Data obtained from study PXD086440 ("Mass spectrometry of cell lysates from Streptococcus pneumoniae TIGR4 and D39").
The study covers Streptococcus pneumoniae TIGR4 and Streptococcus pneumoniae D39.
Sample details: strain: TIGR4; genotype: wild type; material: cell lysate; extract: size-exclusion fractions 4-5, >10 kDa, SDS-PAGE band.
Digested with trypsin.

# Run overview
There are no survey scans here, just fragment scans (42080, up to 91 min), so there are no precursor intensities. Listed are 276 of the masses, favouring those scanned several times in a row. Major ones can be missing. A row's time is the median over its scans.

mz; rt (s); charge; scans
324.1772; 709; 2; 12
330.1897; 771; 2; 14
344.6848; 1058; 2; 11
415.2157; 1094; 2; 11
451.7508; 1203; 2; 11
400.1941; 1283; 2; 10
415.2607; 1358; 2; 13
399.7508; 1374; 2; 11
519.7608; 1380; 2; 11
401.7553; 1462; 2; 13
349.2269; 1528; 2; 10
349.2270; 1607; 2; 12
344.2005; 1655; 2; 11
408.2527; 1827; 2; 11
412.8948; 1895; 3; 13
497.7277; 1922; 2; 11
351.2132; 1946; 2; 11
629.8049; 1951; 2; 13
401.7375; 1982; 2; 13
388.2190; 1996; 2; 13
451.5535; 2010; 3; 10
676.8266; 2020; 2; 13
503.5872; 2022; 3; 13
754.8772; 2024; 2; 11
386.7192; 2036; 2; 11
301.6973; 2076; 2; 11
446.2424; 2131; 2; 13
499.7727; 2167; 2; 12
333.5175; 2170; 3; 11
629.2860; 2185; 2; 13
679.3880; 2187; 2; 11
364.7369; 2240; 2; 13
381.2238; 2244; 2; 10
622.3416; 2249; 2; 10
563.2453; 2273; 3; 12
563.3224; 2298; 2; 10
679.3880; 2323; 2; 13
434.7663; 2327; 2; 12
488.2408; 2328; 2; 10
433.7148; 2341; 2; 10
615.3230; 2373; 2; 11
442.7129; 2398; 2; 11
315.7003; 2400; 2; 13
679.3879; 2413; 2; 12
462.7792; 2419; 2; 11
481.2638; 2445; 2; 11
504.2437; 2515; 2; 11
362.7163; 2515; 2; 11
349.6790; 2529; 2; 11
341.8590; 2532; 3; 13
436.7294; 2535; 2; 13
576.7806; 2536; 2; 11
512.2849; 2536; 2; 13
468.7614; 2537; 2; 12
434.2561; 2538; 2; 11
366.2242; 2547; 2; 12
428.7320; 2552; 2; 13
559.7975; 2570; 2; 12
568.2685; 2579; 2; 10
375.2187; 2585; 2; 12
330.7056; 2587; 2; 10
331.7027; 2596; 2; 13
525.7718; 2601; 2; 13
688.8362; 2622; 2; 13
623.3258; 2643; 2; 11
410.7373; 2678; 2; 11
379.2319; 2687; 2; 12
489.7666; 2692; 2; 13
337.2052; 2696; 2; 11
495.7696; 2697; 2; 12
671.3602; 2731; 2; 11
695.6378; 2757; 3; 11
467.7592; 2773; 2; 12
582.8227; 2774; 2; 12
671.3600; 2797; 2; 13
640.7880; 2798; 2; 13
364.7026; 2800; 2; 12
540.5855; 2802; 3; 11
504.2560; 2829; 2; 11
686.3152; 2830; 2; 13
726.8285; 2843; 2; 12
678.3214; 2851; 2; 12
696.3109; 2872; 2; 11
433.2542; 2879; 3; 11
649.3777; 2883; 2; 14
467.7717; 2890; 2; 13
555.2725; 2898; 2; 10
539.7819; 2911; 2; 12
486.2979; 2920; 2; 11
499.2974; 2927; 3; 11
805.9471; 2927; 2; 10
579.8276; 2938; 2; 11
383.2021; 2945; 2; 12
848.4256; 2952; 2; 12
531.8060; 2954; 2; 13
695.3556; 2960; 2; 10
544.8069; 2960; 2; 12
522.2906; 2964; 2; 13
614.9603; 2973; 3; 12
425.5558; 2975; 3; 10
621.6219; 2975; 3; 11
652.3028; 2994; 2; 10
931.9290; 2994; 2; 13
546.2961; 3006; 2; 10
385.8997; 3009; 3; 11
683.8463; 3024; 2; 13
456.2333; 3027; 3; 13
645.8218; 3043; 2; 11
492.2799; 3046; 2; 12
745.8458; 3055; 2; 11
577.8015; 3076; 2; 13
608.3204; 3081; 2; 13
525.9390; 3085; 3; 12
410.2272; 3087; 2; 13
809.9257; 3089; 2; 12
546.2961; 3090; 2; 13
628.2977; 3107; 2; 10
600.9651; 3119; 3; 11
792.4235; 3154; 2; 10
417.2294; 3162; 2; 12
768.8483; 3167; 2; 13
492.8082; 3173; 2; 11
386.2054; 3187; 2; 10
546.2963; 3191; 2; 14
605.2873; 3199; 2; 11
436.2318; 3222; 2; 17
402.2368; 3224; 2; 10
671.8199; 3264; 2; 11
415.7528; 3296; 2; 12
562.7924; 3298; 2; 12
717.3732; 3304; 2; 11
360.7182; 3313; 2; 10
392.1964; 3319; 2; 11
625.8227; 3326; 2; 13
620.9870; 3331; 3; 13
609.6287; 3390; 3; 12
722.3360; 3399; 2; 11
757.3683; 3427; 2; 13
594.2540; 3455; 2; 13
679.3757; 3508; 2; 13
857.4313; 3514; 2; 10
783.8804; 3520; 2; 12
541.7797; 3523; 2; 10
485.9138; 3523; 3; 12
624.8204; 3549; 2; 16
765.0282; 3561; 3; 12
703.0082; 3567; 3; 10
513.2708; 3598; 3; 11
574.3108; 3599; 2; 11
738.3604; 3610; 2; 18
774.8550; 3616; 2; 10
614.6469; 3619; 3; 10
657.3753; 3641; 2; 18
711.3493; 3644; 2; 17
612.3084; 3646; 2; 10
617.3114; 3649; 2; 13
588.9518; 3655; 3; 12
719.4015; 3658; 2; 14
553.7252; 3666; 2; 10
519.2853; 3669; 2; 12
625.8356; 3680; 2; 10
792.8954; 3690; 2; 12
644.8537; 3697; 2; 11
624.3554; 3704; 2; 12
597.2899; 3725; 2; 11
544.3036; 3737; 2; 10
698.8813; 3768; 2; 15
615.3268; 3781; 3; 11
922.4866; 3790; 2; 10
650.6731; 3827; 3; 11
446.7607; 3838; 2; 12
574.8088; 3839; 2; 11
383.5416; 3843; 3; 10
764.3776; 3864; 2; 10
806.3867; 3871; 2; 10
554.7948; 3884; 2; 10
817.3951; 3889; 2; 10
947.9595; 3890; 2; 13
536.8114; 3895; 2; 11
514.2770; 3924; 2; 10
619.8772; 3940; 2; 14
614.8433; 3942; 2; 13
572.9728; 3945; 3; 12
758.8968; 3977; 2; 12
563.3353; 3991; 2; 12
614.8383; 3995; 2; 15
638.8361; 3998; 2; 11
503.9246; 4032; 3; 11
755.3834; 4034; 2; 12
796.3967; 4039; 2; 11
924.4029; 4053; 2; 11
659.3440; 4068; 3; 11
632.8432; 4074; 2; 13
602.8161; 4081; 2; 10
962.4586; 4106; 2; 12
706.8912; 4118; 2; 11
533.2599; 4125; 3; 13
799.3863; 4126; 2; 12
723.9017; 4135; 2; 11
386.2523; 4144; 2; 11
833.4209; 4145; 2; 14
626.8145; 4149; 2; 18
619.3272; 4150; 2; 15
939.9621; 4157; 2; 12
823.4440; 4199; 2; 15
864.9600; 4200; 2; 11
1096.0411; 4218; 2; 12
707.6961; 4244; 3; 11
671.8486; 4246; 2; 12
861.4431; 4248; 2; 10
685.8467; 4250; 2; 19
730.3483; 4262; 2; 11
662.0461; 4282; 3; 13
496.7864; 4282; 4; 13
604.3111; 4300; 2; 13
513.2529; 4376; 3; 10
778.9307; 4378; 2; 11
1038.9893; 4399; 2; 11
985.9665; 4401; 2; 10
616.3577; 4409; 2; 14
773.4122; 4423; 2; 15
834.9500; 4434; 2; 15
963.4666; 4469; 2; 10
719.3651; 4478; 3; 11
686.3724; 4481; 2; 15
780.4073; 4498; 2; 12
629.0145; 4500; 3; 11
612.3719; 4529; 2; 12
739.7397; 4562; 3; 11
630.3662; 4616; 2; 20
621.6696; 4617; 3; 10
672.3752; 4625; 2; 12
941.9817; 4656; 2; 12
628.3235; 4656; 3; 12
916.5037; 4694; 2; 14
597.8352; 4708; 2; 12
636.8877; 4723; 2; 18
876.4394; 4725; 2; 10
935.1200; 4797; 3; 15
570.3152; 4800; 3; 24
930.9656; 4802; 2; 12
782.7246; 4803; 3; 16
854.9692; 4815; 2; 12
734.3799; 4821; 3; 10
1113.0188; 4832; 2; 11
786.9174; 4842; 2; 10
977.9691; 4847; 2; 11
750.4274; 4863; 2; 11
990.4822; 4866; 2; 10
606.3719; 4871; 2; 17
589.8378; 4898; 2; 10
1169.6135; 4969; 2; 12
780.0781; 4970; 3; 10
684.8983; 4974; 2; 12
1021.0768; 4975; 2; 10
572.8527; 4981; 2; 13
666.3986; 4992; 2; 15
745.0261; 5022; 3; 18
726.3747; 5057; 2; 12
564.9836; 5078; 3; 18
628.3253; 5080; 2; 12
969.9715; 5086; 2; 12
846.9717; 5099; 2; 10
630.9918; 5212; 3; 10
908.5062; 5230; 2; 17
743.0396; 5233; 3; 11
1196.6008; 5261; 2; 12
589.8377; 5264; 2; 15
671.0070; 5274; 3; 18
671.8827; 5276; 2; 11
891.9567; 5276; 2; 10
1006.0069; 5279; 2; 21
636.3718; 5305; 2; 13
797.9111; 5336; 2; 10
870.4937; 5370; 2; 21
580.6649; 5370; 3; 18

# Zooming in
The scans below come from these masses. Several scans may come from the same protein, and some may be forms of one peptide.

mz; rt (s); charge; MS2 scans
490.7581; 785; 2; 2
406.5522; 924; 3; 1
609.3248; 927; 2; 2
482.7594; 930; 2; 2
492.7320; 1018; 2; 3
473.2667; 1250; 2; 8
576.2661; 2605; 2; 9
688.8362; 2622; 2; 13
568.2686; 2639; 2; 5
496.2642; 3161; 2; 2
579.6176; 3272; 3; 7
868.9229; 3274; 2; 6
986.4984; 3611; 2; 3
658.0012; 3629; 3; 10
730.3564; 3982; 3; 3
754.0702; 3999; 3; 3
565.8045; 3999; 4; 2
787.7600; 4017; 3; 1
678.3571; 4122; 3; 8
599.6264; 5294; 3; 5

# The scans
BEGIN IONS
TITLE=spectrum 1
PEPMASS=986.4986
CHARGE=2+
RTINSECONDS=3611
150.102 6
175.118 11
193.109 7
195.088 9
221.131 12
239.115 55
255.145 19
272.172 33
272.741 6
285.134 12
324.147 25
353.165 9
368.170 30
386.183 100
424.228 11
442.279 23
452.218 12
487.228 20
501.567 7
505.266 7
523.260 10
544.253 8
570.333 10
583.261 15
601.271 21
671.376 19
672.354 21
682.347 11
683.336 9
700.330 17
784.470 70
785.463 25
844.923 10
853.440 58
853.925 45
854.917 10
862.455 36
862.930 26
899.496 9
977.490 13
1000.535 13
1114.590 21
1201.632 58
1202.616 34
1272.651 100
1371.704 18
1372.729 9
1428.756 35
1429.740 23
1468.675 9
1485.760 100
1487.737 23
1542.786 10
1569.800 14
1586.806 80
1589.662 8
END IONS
Interpreted peaks: 175.118 = y1; 272.172 = y2; 442.279 = y4; 570.333 = y5; 671.376 = y6; 784.470 = y7; 899.496 = y8; 1000.535 = y9; 1114.590 = y10; 1201.632 = y11; 1272.651 = y12; 1371.704 = y13; 1428.756 = y14; 1485.760 = y15; 1586.806 = y16; 862.455 = y17++; 386.183 = b3; 487.228 = b4; 544.253 = b5; 601.271 = b6; 700.330 = b7; 255.145 = y2-NH3; 1569.800 = y16-NH3; 853.440 = y17-H2O++; 853.925 = y17-NH3++; 368.170 = b3-H2O; 583.261 = b6-H2O; 221.131 = a2; 977.490 = p-H2O++; 239.115 = HT internal; 285.134 = FH internal
Rank 1: TFHTGGVASNTDITQGLPR
Confidence: firm, 99%
Other possibilities: n/a
Source protein: DNA-directed RNA polymerase subunit beta' (rpoC, Q04IK7)

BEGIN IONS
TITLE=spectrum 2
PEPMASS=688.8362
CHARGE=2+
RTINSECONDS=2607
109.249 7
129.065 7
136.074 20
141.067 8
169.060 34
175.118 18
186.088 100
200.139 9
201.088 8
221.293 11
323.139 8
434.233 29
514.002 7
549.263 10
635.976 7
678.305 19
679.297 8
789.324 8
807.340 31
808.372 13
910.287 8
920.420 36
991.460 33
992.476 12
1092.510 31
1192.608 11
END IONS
Interpreted peaks: 175.118 = y1; 434.233 = y4; 549.263 = y5; 678.305 = y6; 807.340 = y7; 920.420 = y8; 991.460 = y9; 1092.510 = y10; 186.088 = b2; 789.324 = y7-H2O; 169.060 = b2-NH3
Rank 1: GQVTAIEEDASTR
Confidence: firm, 99%
Other possibilities: n/a
Source protein: DNA-directed RNA polymerase subunit beta' (rpoC, Q04IK7)

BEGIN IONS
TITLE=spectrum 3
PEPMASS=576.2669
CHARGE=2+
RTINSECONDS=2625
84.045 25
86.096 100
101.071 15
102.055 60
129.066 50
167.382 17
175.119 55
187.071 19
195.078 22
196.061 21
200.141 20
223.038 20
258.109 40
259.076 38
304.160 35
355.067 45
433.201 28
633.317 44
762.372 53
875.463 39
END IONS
Interpreted peaks: 175.119 = y1; 304.160 = y2; 433.201 = y3; 633.317 = y5; 762.372 = y6; 875.463 = y7; 259.076 = b2-H2O; 102.055 = a1; 84.045 = imm E-H2O; 86.096 = imm L/I
Rank 1: EM[+15.9949]IESLEER
Confidence: firm, 99%
Other possibilities: n/a
Source protein: DNA-directed RNA polymerase subunit beta' (rpoC, Q04IK7)

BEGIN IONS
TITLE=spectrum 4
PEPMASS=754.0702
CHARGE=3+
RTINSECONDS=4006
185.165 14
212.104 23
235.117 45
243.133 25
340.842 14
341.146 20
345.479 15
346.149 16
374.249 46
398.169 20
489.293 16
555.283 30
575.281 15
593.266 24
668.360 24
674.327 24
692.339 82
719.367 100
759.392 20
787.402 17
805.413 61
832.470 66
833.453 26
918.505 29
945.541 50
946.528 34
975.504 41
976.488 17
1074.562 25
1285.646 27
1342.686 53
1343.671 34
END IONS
Interpreted peaks: 374.249 = y3; 719.367 = y6; 945.541 = y8; 1074.562 = y9; 1342.686 = y12; 235.117 = b2; 593.266 = b6; 692.339 = b7; 805.413 = b8; 918.505 = b9; 346.149 = b3-H2O; 674.327 = b7-H2O; 787.402 = b8-H2O; 212.104 = PN internal; 243.133 = EL internal; 341.146 = PNE internal; 668.360 = PNELIT internal
Rank 1: HPETGAVIIGPNELITEDKAR
Confidence: good, 90%
Other possibilities: n/a
Source protein: DNA-directed RNA polymerase subunit beta' (rpoC, Q04IK7)

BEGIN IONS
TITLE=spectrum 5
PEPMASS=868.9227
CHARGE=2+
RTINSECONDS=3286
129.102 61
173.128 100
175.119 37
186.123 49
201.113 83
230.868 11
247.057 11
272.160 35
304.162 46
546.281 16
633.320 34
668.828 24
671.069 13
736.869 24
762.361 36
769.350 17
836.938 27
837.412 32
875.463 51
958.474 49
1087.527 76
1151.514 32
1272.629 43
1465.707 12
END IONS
Compared with scan 3, this peptide measures about 585.31 Da heavier. The peaks in common include scan 3's y1, y2, y5, y6 and y7.
Interpreted peaks: 175.119 = y1; 304.162 = y2; 546.281 = y4; 633.320 = y5; 762.361 = y6; 875.463 = y7; 1151.514 = y9; 668.828 = y11++; 1465.707 = y12; 272.160 = b3; 1087.527 = y9-CH4SO; 958.474 = b9-NH3; 173.128 = a2; 186.123 = GK internal
Rank 1: SIAEGKEM[+15.9949]IESLEER
Confidence: firm, 99%
Other possibilities: n/a
Source protein: DNA-directed RNA polymerase subunit beta' (rpoC, Q04IK7)

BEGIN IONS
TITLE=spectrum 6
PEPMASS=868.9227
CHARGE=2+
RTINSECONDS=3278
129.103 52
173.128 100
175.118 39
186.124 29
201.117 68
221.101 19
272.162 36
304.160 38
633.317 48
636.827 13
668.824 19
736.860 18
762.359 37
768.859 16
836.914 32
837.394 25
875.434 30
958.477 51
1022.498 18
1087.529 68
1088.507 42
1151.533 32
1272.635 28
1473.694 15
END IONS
The same precursor as scan 5 and at about the same time. Shared peaks include that scan's b3, y1, y2, y5, y6, y9 and y11++.
Interpreted peaks: 175.118 = y1; 304.160 = y2; 633.317 = y5; 762.359 = y6; 875.434 = y7; 1022.498 = y8; 1151.533 = y9; 668.824 = y11++; 768.859 = y13++; 272.162 = b3; 958.477 = y8-CH4SO; 1087.529 = y9-CH4SO; 1272.635 = y11-CH4SO; 636.827 = y11-CH4SO++; 736.860 = y13-CH4SO++; 173.128 = a2; 836.914 = p-CH4SO++; 186.124 = GK internal
Rank 1: SIAEGKEM[+15.9949]IESLEER
Confidence: firm, 99%
Other possibilities: n/a
Source protein: DNA-directed RNA polymerase subunit beta' (rpoC, Q04IK7)

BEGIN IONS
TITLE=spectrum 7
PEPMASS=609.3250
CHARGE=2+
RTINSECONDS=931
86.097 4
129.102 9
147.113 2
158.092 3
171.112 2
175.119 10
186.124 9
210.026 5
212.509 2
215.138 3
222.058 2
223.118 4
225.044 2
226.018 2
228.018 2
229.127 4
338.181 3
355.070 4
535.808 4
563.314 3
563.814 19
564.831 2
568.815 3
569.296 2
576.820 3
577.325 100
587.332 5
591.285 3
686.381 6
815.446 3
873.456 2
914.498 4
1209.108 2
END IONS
Interpreted peaks: 175.119 = y1; 587.332 = y6; 686.381 = y7; 815.446 = y8; 914.498 = y9; 535.808 = y10++; 158.092 = y1-NH3; 229.127 = y2-NH3; 577.325 = p-CH4SO++
Rank 1: M[+15.9949]RVEVGGQVAR
Confidence: firm, 99%
Other possibilities: n/a
Source protein: DNA-directed RNA polymerase subunit beta' (rpoC, Q04IK7)

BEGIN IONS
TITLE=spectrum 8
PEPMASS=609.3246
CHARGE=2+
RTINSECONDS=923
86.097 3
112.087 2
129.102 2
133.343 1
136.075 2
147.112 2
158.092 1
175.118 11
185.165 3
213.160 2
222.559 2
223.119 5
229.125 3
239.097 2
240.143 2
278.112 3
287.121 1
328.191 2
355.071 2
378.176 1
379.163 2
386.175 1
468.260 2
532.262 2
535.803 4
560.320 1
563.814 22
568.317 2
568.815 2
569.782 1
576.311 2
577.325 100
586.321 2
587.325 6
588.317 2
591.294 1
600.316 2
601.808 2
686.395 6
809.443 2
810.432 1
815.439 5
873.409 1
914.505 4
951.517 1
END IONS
Same precursor as scan 7 and at about the same time. Recurring here: scan 7's y1, y6, y7, y8, y9 and y10++.
Interpreted peaks: 175.118 = y1; 587.325 = y6; 686.395 = y7; 815.439 = y8; 914.505 = y9; 535.803 = y10++; 532.262 = b4; 873.409 = b8; 158.092 = y1-NH3; 229.125 = y2-NH3; 287.121 = b2-NH3; 577.325 = p-CH4SO++; 600.316 = p-H2O++; 112.087 = imm R-NH3
Rank 1: M[+15.9949]RVEVGGQVAR
Confidence: firm, 99%
Other possibilities: n/a
Source protein: DNA-directed RNA polymerase subunit beta' (rpoC, Q04IK7)

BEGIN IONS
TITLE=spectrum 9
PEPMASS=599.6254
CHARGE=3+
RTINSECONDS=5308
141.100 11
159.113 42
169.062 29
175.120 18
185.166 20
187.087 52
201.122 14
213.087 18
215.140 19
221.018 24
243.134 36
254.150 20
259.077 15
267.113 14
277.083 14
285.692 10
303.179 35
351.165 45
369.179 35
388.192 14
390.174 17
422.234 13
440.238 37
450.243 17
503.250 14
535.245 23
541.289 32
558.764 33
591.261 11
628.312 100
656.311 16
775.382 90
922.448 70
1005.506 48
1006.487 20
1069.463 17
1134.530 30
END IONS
Interpreted peaks: 175.120 = y1; 303.179 = y3; 440.238 = y4; 541.289 = y5; 628.312 = y6; 775.382 = y7; 388.192 = y7++; 922.448 = y8; 535.245 = y9++; 656.311 = y11++; 503.250 = y9-CH4SO++; 1134.530 = y10-CH4SO; 591.261 = y10-NH3++; 169.062 = b2-H2O; 369.179 = b4-H2O; 201.122 = LS internal; 215.140 = LE-CO internal; 243.134 = LE internal; 277.083 = EM[+15.9949] internal
Rank 1: EGLSVLEM[+15.9949]FFSTHGAR
Confidence: firm, 99%
Other possibilities: n/a
Source protein: DNA-directed RNA polymerase subunit beta' (rpoC, Q04IK7)

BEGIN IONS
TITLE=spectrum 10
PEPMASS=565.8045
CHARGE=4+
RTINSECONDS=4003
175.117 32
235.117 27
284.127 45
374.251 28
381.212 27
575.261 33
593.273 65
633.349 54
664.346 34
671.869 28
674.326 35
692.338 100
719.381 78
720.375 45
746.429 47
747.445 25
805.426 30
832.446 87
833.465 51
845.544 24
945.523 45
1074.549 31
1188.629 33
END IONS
The same neutral mass as scan 4, at another charge and at about the same time. The peaks in common include that scan's b2, b6, b7, b8, y3, y6 and y8.
Interpreted peaks: 175.117 = y1; 374.251 = y3; 719.381 = y6; 832.446 = y7; 945.523 = y8; 1188.629 = y10; 235.117 = b2; 593.273 = b6; 692.338 = b7; 805.426 = b8; 575.261 = b6-H2O; 674.326 = b7-H2O; 664.346 = a7
Rank 1: HPETGAVIIGPNELITEDKAR
Confidence: firm, 99%
Other possibilities: n/a
Source protein: DNA-directed RNA polymerase subunit beta' (rpoC, Q04IK7)

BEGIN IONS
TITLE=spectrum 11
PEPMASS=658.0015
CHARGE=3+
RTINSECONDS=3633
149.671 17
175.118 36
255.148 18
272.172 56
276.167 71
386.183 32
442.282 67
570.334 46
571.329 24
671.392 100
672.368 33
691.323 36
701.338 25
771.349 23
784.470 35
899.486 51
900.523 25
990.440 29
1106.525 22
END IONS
The same neutral mass as scan 1, in a different charge state and at about the same time. Shared peaks include that scan's b3, y1, y2, y4, y5, y6, y7 and y8.
Interpreted peaks: 175.118 = y1; 272.172 = y2; 442.282 = y4; 570.334 = y5; 671.392 = y6; 784.470 = y7; 899.486 = y8; 386.183 = b3; 255.148 = y2-NH3
Rank 1: TFHTGGVASNTDITQGLPR
Confidence: good, 90%
Other possibilities: n/a
Source protein: DNA-directed RNA polymerase subunit beta' (rpoC, Q04IK7)

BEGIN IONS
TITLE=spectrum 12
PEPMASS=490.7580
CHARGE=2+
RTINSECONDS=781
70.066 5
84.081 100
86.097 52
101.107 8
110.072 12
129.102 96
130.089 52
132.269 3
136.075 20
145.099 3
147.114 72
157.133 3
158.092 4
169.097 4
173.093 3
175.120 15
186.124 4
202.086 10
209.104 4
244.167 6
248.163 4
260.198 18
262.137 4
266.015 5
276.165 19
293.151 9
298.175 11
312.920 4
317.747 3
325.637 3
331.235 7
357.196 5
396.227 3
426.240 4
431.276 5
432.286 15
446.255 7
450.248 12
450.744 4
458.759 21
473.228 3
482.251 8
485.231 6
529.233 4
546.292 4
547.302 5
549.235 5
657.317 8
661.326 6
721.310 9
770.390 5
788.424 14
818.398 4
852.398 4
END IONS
Interpreted peaks: 147.114 = y1; 260.198 = y2; 331.235 = y3; 432.286 = y4; 547.302 = y5; 852.398 = y8; 186.124 = b2; 549.235 = b5; 721.310 = b7; 129.102 = y1-H2O; 130.089 = y1-NH3; 169.097 = b2-NH3; 101.107 = a1; 458.759 = p-CH4SO++; 482.251 = p-NH3++; 84.081 = imm K-NH3; 86.097 = imm L/I
Rank 1: KGM[+15.9949]TDTALK
Confidence: firm, 99%
Other possibilities: n/a
Source protein: DNA-directed RNA polymerase subunit beta' (rpoC, Q04IK7)

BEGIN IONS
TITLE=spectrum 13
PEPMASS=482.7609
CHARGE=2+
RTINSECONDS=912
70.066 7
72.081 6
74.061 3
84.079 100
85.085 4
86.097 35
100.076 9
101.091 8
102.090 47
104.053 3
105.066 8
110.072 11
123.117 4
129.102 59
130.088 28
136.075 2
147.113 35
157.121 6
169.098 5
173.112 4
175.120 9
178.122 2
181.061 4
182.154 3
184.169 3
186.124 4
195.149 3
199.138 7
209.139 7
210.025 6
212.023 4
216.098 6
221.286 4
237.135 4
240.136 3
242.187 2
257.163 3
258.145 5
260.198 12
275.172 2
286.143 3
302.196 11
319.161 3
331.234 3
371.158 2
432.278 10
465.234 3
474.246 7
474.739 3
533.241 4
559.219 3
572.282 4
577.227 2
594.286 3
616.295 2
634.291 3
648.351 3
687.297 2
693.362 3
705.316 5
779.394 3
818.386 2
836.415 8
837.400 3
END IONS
Compared with scan 12, this peptide measures about 15.99 Da lighter. The peaks in common include that scan's b2, y1, y2, y3 and y4. Shifted by that mass: scan 12's b5 to 533.241, b7 to 705.316, y8 to 836.415.
Interpreted peaks: 147.113 = y1; 260.198 = y2; 331.234 = y3; 432.278 = y4; 648.351 = y6; 779.394 = y7; 836.415 = y8; 186.124 = b2; 533.241 = b5; 634.291 = b6; 705.316 = b7; 129.102 = y1-H2O; 130.088 = y1-NH3; 242.187 = y2-H2O; 169.098 = b2-NH3; 474.246 = p-NH3++; 74.061 = imm T; 84.079 = imm K-NH3; 86.097 = imm L/I; 104.053 = imm M
Rank 1: KGMTDTALK
Confidence: firm, 99%
Other possibilities: n/a
Source protein: DNA-directed RNA polymerase subunit beta' (rpoC, Q04IK7)

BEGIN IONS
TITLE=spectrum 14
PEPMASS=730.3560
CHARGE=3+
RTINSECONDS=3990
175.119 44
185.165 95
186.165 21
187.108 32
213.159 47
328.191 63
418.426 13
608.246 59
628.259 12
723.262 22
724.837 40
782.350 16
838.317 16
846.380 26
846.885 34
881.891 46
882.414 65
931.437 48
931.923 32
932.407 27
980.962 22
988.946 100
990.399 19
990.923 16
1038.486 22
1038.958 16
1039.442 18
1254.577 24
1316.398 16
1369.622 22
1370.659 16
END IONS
Interpreted peaks: 175.119 = y1; 608.246 = y5; 723.262 = y6; 724.837 = y12++; 782.350 = y13++; 846.380 = y14++; 881.891 = y15++; 931.437 = y16++; 988.946 = y17++; 1038.486 = y18++; 213.159 = b2; 328.191 = b3; 185.165 = a2; 186.165 = a2 M+1; 846.885 = y14++ M+1
Rank 1: LVDVAQDVIIREDDC[+57.0215]GTDR
Confidence: firm, 99%
Other possibilities: n/a
Source protein: DNA-directed RNA polymerase subunit beta' (rpoC, Q04IK7)

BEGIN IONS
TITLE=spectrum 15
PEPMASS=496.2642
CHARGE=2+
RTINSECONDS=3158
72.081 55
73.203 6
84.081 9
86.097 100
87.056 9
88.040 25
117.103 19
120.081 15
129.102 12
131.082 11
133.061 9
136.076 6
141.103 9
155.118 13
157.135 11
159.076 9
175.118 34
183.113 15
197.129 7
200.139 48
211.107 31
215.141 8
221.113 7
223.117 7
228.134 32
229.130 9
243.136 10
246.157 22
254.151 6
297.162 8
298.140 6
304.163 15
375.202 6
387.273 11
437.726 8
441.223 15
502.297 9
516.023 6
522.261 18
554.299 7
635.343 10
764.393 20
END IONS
Interpreted peaks: 175.118 = y1; 246.157 = y2; 375.202 = y3; 522.261 = y4; 635.343 = y5; 764.393 = y6; 228.134 = b2; 229.130 = y2-NH3; 437.726 = y7-H2O++; 211.107 = b2-NH3; 200.139 = a2; 72.081 = imm V; 86.097 = imm L/I; 120.081 = imm F
Rank 1: VQEIFEAR
Confidence: firm, 99%
Other possibilities: n/a
Source protein: DNA-directed RNA polymerase subunit beta' (rpoC, Q04IK7)

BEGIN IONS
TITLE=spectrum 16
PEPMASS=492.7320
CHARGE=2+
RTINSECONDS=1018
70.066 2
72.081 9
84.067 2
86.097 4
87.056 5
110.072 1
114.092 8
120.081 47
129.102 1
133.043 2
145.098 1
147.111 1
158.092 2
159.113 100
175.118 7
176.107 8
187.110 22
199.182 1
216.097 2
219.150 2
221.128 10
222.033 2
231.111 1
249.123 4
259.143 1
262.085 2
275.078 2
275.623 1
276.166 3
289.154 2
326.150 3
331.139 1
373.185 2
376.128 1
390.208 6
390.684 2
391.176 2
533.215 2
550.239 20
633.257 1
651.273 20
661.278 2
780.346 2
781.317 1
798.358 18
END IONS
Interpreted peaks: 175.118 = y1; 276.166 = y2; 390.208 = y3; 550.239 = y4; 275.623 = y4++; 326.150 = y5++; 798.358 = y6; 187.110 = b2; 158.092 = y1-NH3; 259.143 = y2-NH3; 373.185 = y3-NH3; 533.215 = y4-NH3; 780.346 = y6-H2O; 159.113 = a2; 216.097 = NT internal; 221.128 = FT-CO internal; 231.111 = FT-H2O internal; 249.123 = FT internal; 262.085 = TC[+57.0215] internal; 275.078 = C[+57.0215]N internal; 376.128 = TC[+57.0215]N internal; 72.081 = imm V; 87.056 = imm N; 120.081 = imm F; 133.043 = imm C(cam)
Rank 1: SVFTC[+57.0215]NTR
Confidence: firm, 99%
Other possibilities: n/a
Source protein: DNA-directed RNA polymerase subunit beta' (rpoC, Q04IK7)

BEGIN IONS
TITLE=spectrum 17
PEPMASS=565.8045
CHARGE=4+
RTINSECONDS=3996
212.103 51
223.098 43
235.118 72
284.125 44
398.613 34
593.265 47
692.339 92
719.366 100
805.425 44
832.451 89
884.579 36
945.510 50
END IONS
Same precursor as scan 10 and at about the same time. Recurring here: that scan's b2, b6, b7, b8, y6 and y7.
Interpreted peaks: 719.366 = y6; 832.451 = y7; 235.118 = b2; 593.265 = b6; 692.339 = b7; 805.425 = b8; 212.103 = PN internal
Rank 1: HPETGAVIIGPNELITEDKAR
Confidence: good, 90%
Other possibilities: n/a
Source protein: DNA-directed RNA polymerase subunit beta' (rpoC, Q04IK7)

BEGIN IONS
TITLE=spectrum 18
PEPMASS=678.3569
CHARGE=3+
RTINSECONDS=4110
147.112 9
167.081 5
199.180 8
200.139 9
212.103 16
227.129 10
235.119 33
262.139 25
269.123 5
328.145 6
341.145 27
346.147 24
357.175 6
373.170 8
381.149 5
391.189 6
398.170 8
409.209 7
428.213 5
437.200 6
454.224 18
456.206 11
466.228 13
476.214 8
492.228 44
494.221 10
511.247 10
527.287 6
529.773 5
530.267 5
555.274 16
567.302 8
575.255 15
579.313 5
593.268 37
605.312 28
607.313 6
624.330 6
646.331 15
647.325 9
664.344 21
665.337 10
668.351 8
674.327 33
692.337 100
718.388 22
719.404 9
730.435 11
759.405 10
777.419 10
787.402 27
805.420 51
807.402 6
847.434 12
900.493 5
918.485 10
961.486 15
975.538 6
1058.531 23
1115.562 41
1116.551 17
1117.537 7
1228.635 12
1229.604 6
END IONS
Against scan 4, this peptide measures about 227.14 Da lighter. Recurring here: scan 4's b2, b6, b7 and b8. Shifted by that mass: that scan's y3 to 147.112 (y1 here), y6 to 492.228 (y4 here), y8 to 718.388 (y6 here), y9 to 847.434 (y7 here), y12 to 1115.562 (y10 here).
Interpreted peaks: 147.112 = y1; 262.139 = y2; 391.189 = y3; 492.228 = y4; 605.312 = y5; 718.388 = y6; 847.434 = y7; 961.486 = y8; 1058.531 = y9; 529.773 = y9++; 1115.562 = y10; 1228.635 = y11; 235.119 = b2; 593.268 = b6; 692.337 = b7; 805.420 = b8; 975.538 = b10; 373.170 = y3-H2O; 346.147 = b3-H2O; 575.255 = b6-H2O; 674.327 = b7-H2O; 787.402 = b8-H2O; 900.493 = b9-H2O; 664.344 = a7; 777.419 = a8; 212.103 = PN internal; 269.123 = GPN internal; 341.145 = PNE internal; 357.175 = NEL internal; 398.170 = GPNE internal; 456.206 = PETGA internal; 555.274 = PETGAV internal
Rank 1: HPETGAVIIGPNELITEDK
Confidence: firm, 99%
Other possibilities: n/a
Source protein: DNA-directed RNA polymerase subunit beta' (rpoC, Q04IK7)

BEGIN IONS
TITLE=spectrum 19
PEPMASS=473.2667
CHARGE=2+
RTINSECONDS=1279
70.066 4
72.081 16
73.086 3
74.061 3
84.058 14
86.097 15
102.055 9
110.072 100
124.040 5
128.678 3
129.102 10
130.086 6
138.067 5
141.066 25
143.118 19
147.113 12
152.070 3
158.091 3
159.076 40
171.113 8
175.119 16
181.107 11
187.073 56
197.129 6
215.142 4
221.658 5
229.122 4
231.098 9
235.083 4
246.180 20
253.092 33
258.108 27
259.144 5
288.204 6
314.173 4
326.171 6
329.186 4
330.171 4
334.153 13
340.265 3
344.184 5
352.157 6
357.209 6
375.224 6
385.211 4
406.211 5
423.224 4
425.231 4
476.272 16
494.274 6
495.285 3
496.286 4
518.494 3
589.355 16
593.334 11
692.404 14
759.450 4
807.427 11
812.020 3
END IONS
Interpreted peaks: 147.113 = y1; 246.180 = y2; 375.224 = y3; 476.272 = y4; 589.355 = y5; 187.073 = b2; 258.108 = b3; 129.102 = y1-H2O; 130.086 = y1-NH3; 357.209 = y3-H2O; 159.076 = a2; 326.171 = ITE-H2O internal; 344.184 = ITE internal; 72.081 = imm V; 74.061 = imm T; 86.097 = imm L/I; 102.055 = imm E; 73.086 = imm V M+1
Rank 1: GEAVITEVK
Confidence: firm, 99%
Other possibilities: n/a
Source protein: DNA-directed RNA polymerase subunit beta' (rpoC, Q04IK7)

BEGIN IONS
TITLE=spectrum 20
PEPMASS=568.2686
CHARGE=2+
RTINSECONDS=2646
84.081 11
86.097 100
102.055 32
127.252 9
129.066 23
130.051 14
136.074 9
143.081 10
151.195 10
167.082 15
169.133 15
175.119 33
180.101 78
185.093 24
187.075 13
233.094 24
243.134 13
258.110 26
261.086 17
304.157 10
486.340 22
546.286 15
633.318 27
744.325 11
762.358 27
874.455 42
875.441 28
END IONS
Relative to scan 3, this peptide measures about 16.00 Da lighter. The peaks in common include that scan's y1, y2, y5 and y6.
Interpreted peaks: 175.119 = y1; 304.157 = y2; 546.286 = y4; 633.318 = y5; 762.358 = y6; 875.441 = y7; 261.086 = b2; 102.055 = a1; 233.094 = a2; 243.134 = IE internal; 86.097 = imm L/I
Rank 1: EMIESLEER
Confidence: firm, 99%
Other possibilities: n/a
Source protein: DNA-directed RNA polymerase subunit beta' (rpoC, Q04IK7)

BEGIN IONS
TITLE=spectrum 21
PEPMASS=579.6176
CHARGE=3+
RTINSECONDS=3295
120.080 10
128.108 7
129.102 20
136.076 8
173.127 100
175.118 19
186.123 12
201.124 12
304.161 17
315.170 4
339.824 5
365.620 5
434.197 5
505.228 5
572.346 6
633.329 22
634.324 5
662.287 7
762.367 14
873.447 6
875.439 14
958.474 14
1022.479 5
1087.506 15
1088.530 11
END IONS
Same neutral mass as scan 5, in a different charge state and at about the same time. The peaks in common include scan 5's y1, y2, y5 and y6.
Interpreted peaks: 175.118 = y1; 304.161 = y2; 633.329 = y5; 762.367 = y6; 875.439 = y7; 1022.479 = y8; 201.124 = b2; 958.474 = b9-NH3; 1087.506 = b10-NH3; 173.127 = a2; 186.123 = GK internal
Rank 1: SIAEGKEM[+15.9949]IESLEER
Confidence: firm, 99%
Other possibilities: n/a
Source protein: DNA-directed RNA polymerase subunit beta' (rpoC, Q04IK7)

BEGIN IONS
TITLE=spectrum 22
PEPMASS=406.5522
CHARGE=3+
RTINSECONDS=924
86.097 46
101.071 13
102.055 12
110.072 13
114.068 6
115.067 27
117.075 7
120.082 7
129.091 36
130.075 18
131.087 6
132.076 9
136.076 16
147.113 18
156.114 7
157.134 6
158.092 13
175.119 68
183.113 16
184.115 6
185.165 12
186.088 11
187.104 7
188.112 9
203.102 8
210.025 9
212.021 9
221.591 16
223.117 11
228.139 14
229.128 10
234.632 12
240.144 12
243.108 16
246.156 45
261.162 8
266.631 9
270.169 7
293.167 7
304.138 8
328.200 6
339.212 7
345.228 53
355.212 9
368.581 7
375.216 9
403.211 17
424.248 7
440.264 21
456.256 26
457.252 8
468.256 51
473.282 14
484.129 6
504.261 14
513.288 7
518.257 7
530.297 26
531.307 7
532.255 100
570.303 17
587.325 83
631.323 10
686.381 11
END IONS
Same neutral mass as scan 8, in a different charge state and at about the same time. Shared peaks include that scan's b4, y1 and y6.
Interpreted peaks: 175.119 = y1; 246.156 = y2; 345.228 = y3; 473.282 = y4; 587.325 = y6; 403.211 = b3; 532.255 = b4; 266.631 = b4++; 631.323 = b5; 158.092 = y1-NH3; 229.128 = y2-NH3; 115.067 = y2-NH3++; 328.200 = y3-NH3; 456.256 = y4-NH3; 570.303 = y6-NH3; 240.144 = b2-CH4SO; 339.212 = b3-CH4SO; 468.256 = b4-CH4SO; 375.216 = a3; 504.261 = a4; 186.088 = GQ internal; 243.108 = GGQ internal; 101.071 = imm Q; 102.055 = imm E
Rank 1: M[+15.9949]RVEVGGQVAR
Confidence: firm, 99%
Other possibilities: n/a
Source protein: DNA-directed RNA polymerase subunit beta' (rpoC, Q04IK7)

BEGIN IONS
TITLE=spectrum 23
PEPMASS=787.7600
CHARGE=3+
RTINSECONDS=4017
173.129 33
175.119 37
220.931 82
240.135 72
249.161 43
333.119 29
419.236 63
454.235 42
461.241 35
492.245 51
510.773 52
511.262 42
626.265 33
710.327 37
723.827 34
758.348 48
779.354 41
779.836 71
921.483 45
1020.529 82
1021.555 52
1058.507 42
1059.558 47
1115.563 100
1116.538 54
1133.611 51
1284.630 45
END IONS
Compared with scan 18, the neutral mass is about 328.21 Da heavier. Shared peaks include scan 18's y10. Moved by the same mass: that scan's b6 to 921.483 (b9 here), b7 to 1020.529 (b10 here), b8 to 1133.611 (b11 here).
Interpreted peaks: 1115.563 = y10; 921.483 = b9; 461.241 = b9++; 1020.529 = b10; 510.773 = b10++; 1133.611 = b11; 173.129 = a2
Rank 1: TVKHPETGAVIIGPNELITEDK
Confidence: tentative, 60%
Other possibilities: n/a
Source protein: DNA-directed RNA polymerase subunit beta' (rpoC, Q04IK7), if the peptide is right

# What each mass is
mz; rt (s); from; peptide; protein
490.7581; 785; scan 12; KGM[+15.9949]TDTALK; rpoC
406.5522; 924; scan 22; M[+15.9949]RVEVGGQVAR; rpoC
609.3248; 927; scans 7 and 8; M[+15.9949]RVEVGGQVAR; rpoC
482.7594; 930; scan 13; KGMTDTALK; rpoC
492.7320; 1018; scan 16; SVFTC[+57.0215]NTR; rpoC
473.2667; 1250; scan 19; GEAVITEVK; rpoC
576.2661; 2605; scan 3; EM[+15.9949]IESLEER; rpoC
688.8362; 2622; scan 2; GQVTAIEEDASTR; rpoC
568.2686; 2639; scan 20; EMIESLEER; rpoC
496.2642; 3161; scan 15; VQEIFEAR; rpoC
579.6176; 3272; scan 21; SIAEGKEM[+15.9949]IESLEER; rpoC
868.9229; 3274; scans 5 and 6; SIAEGKEM[+15.9949]IESLEER; rpoC
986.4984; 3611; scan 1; TFHTGGVASNTDITQGLPR; rpoC
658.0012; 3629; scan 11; TFHTGGVASNTDITQGLPR; rpoC
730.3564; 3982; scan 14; LVDVAQDVIIREDDC[+57.0215]GTDR; rpoC
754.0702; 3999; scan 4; HPETGAVIIGPNELITEDKAR; rpoC
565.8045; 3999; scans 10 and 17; HPETGAVIIGPNELITEDKAR; rpoC
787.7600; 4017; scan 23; TVKHPETGAVIIGPNELITEDK (uncertain); rpoC, if the peptide is right
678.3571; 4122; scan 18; HPETGAVIIGPNELITEDK; rpoC
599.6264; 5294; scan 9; EGLSVLEM[+15.9949]FFSTHGAR; rpoC

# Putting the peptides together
- Scans 1, 2, 3, 4, 5, 6, 7, 8, 9, 10, 11, 12, 13, 14, 15, 16, 17, 18, 19, 20, 21 and 22: 13 peptides of DNA-directed RNA polymerase subunit beta' (rpoC, Q04IK7). These scans cover residues 769-793, 804-822, 828-842, 854-874, 888-895, 938-964, 968-989 and 1012-1022 of its 1225 residues. Scan 23 may belong here too.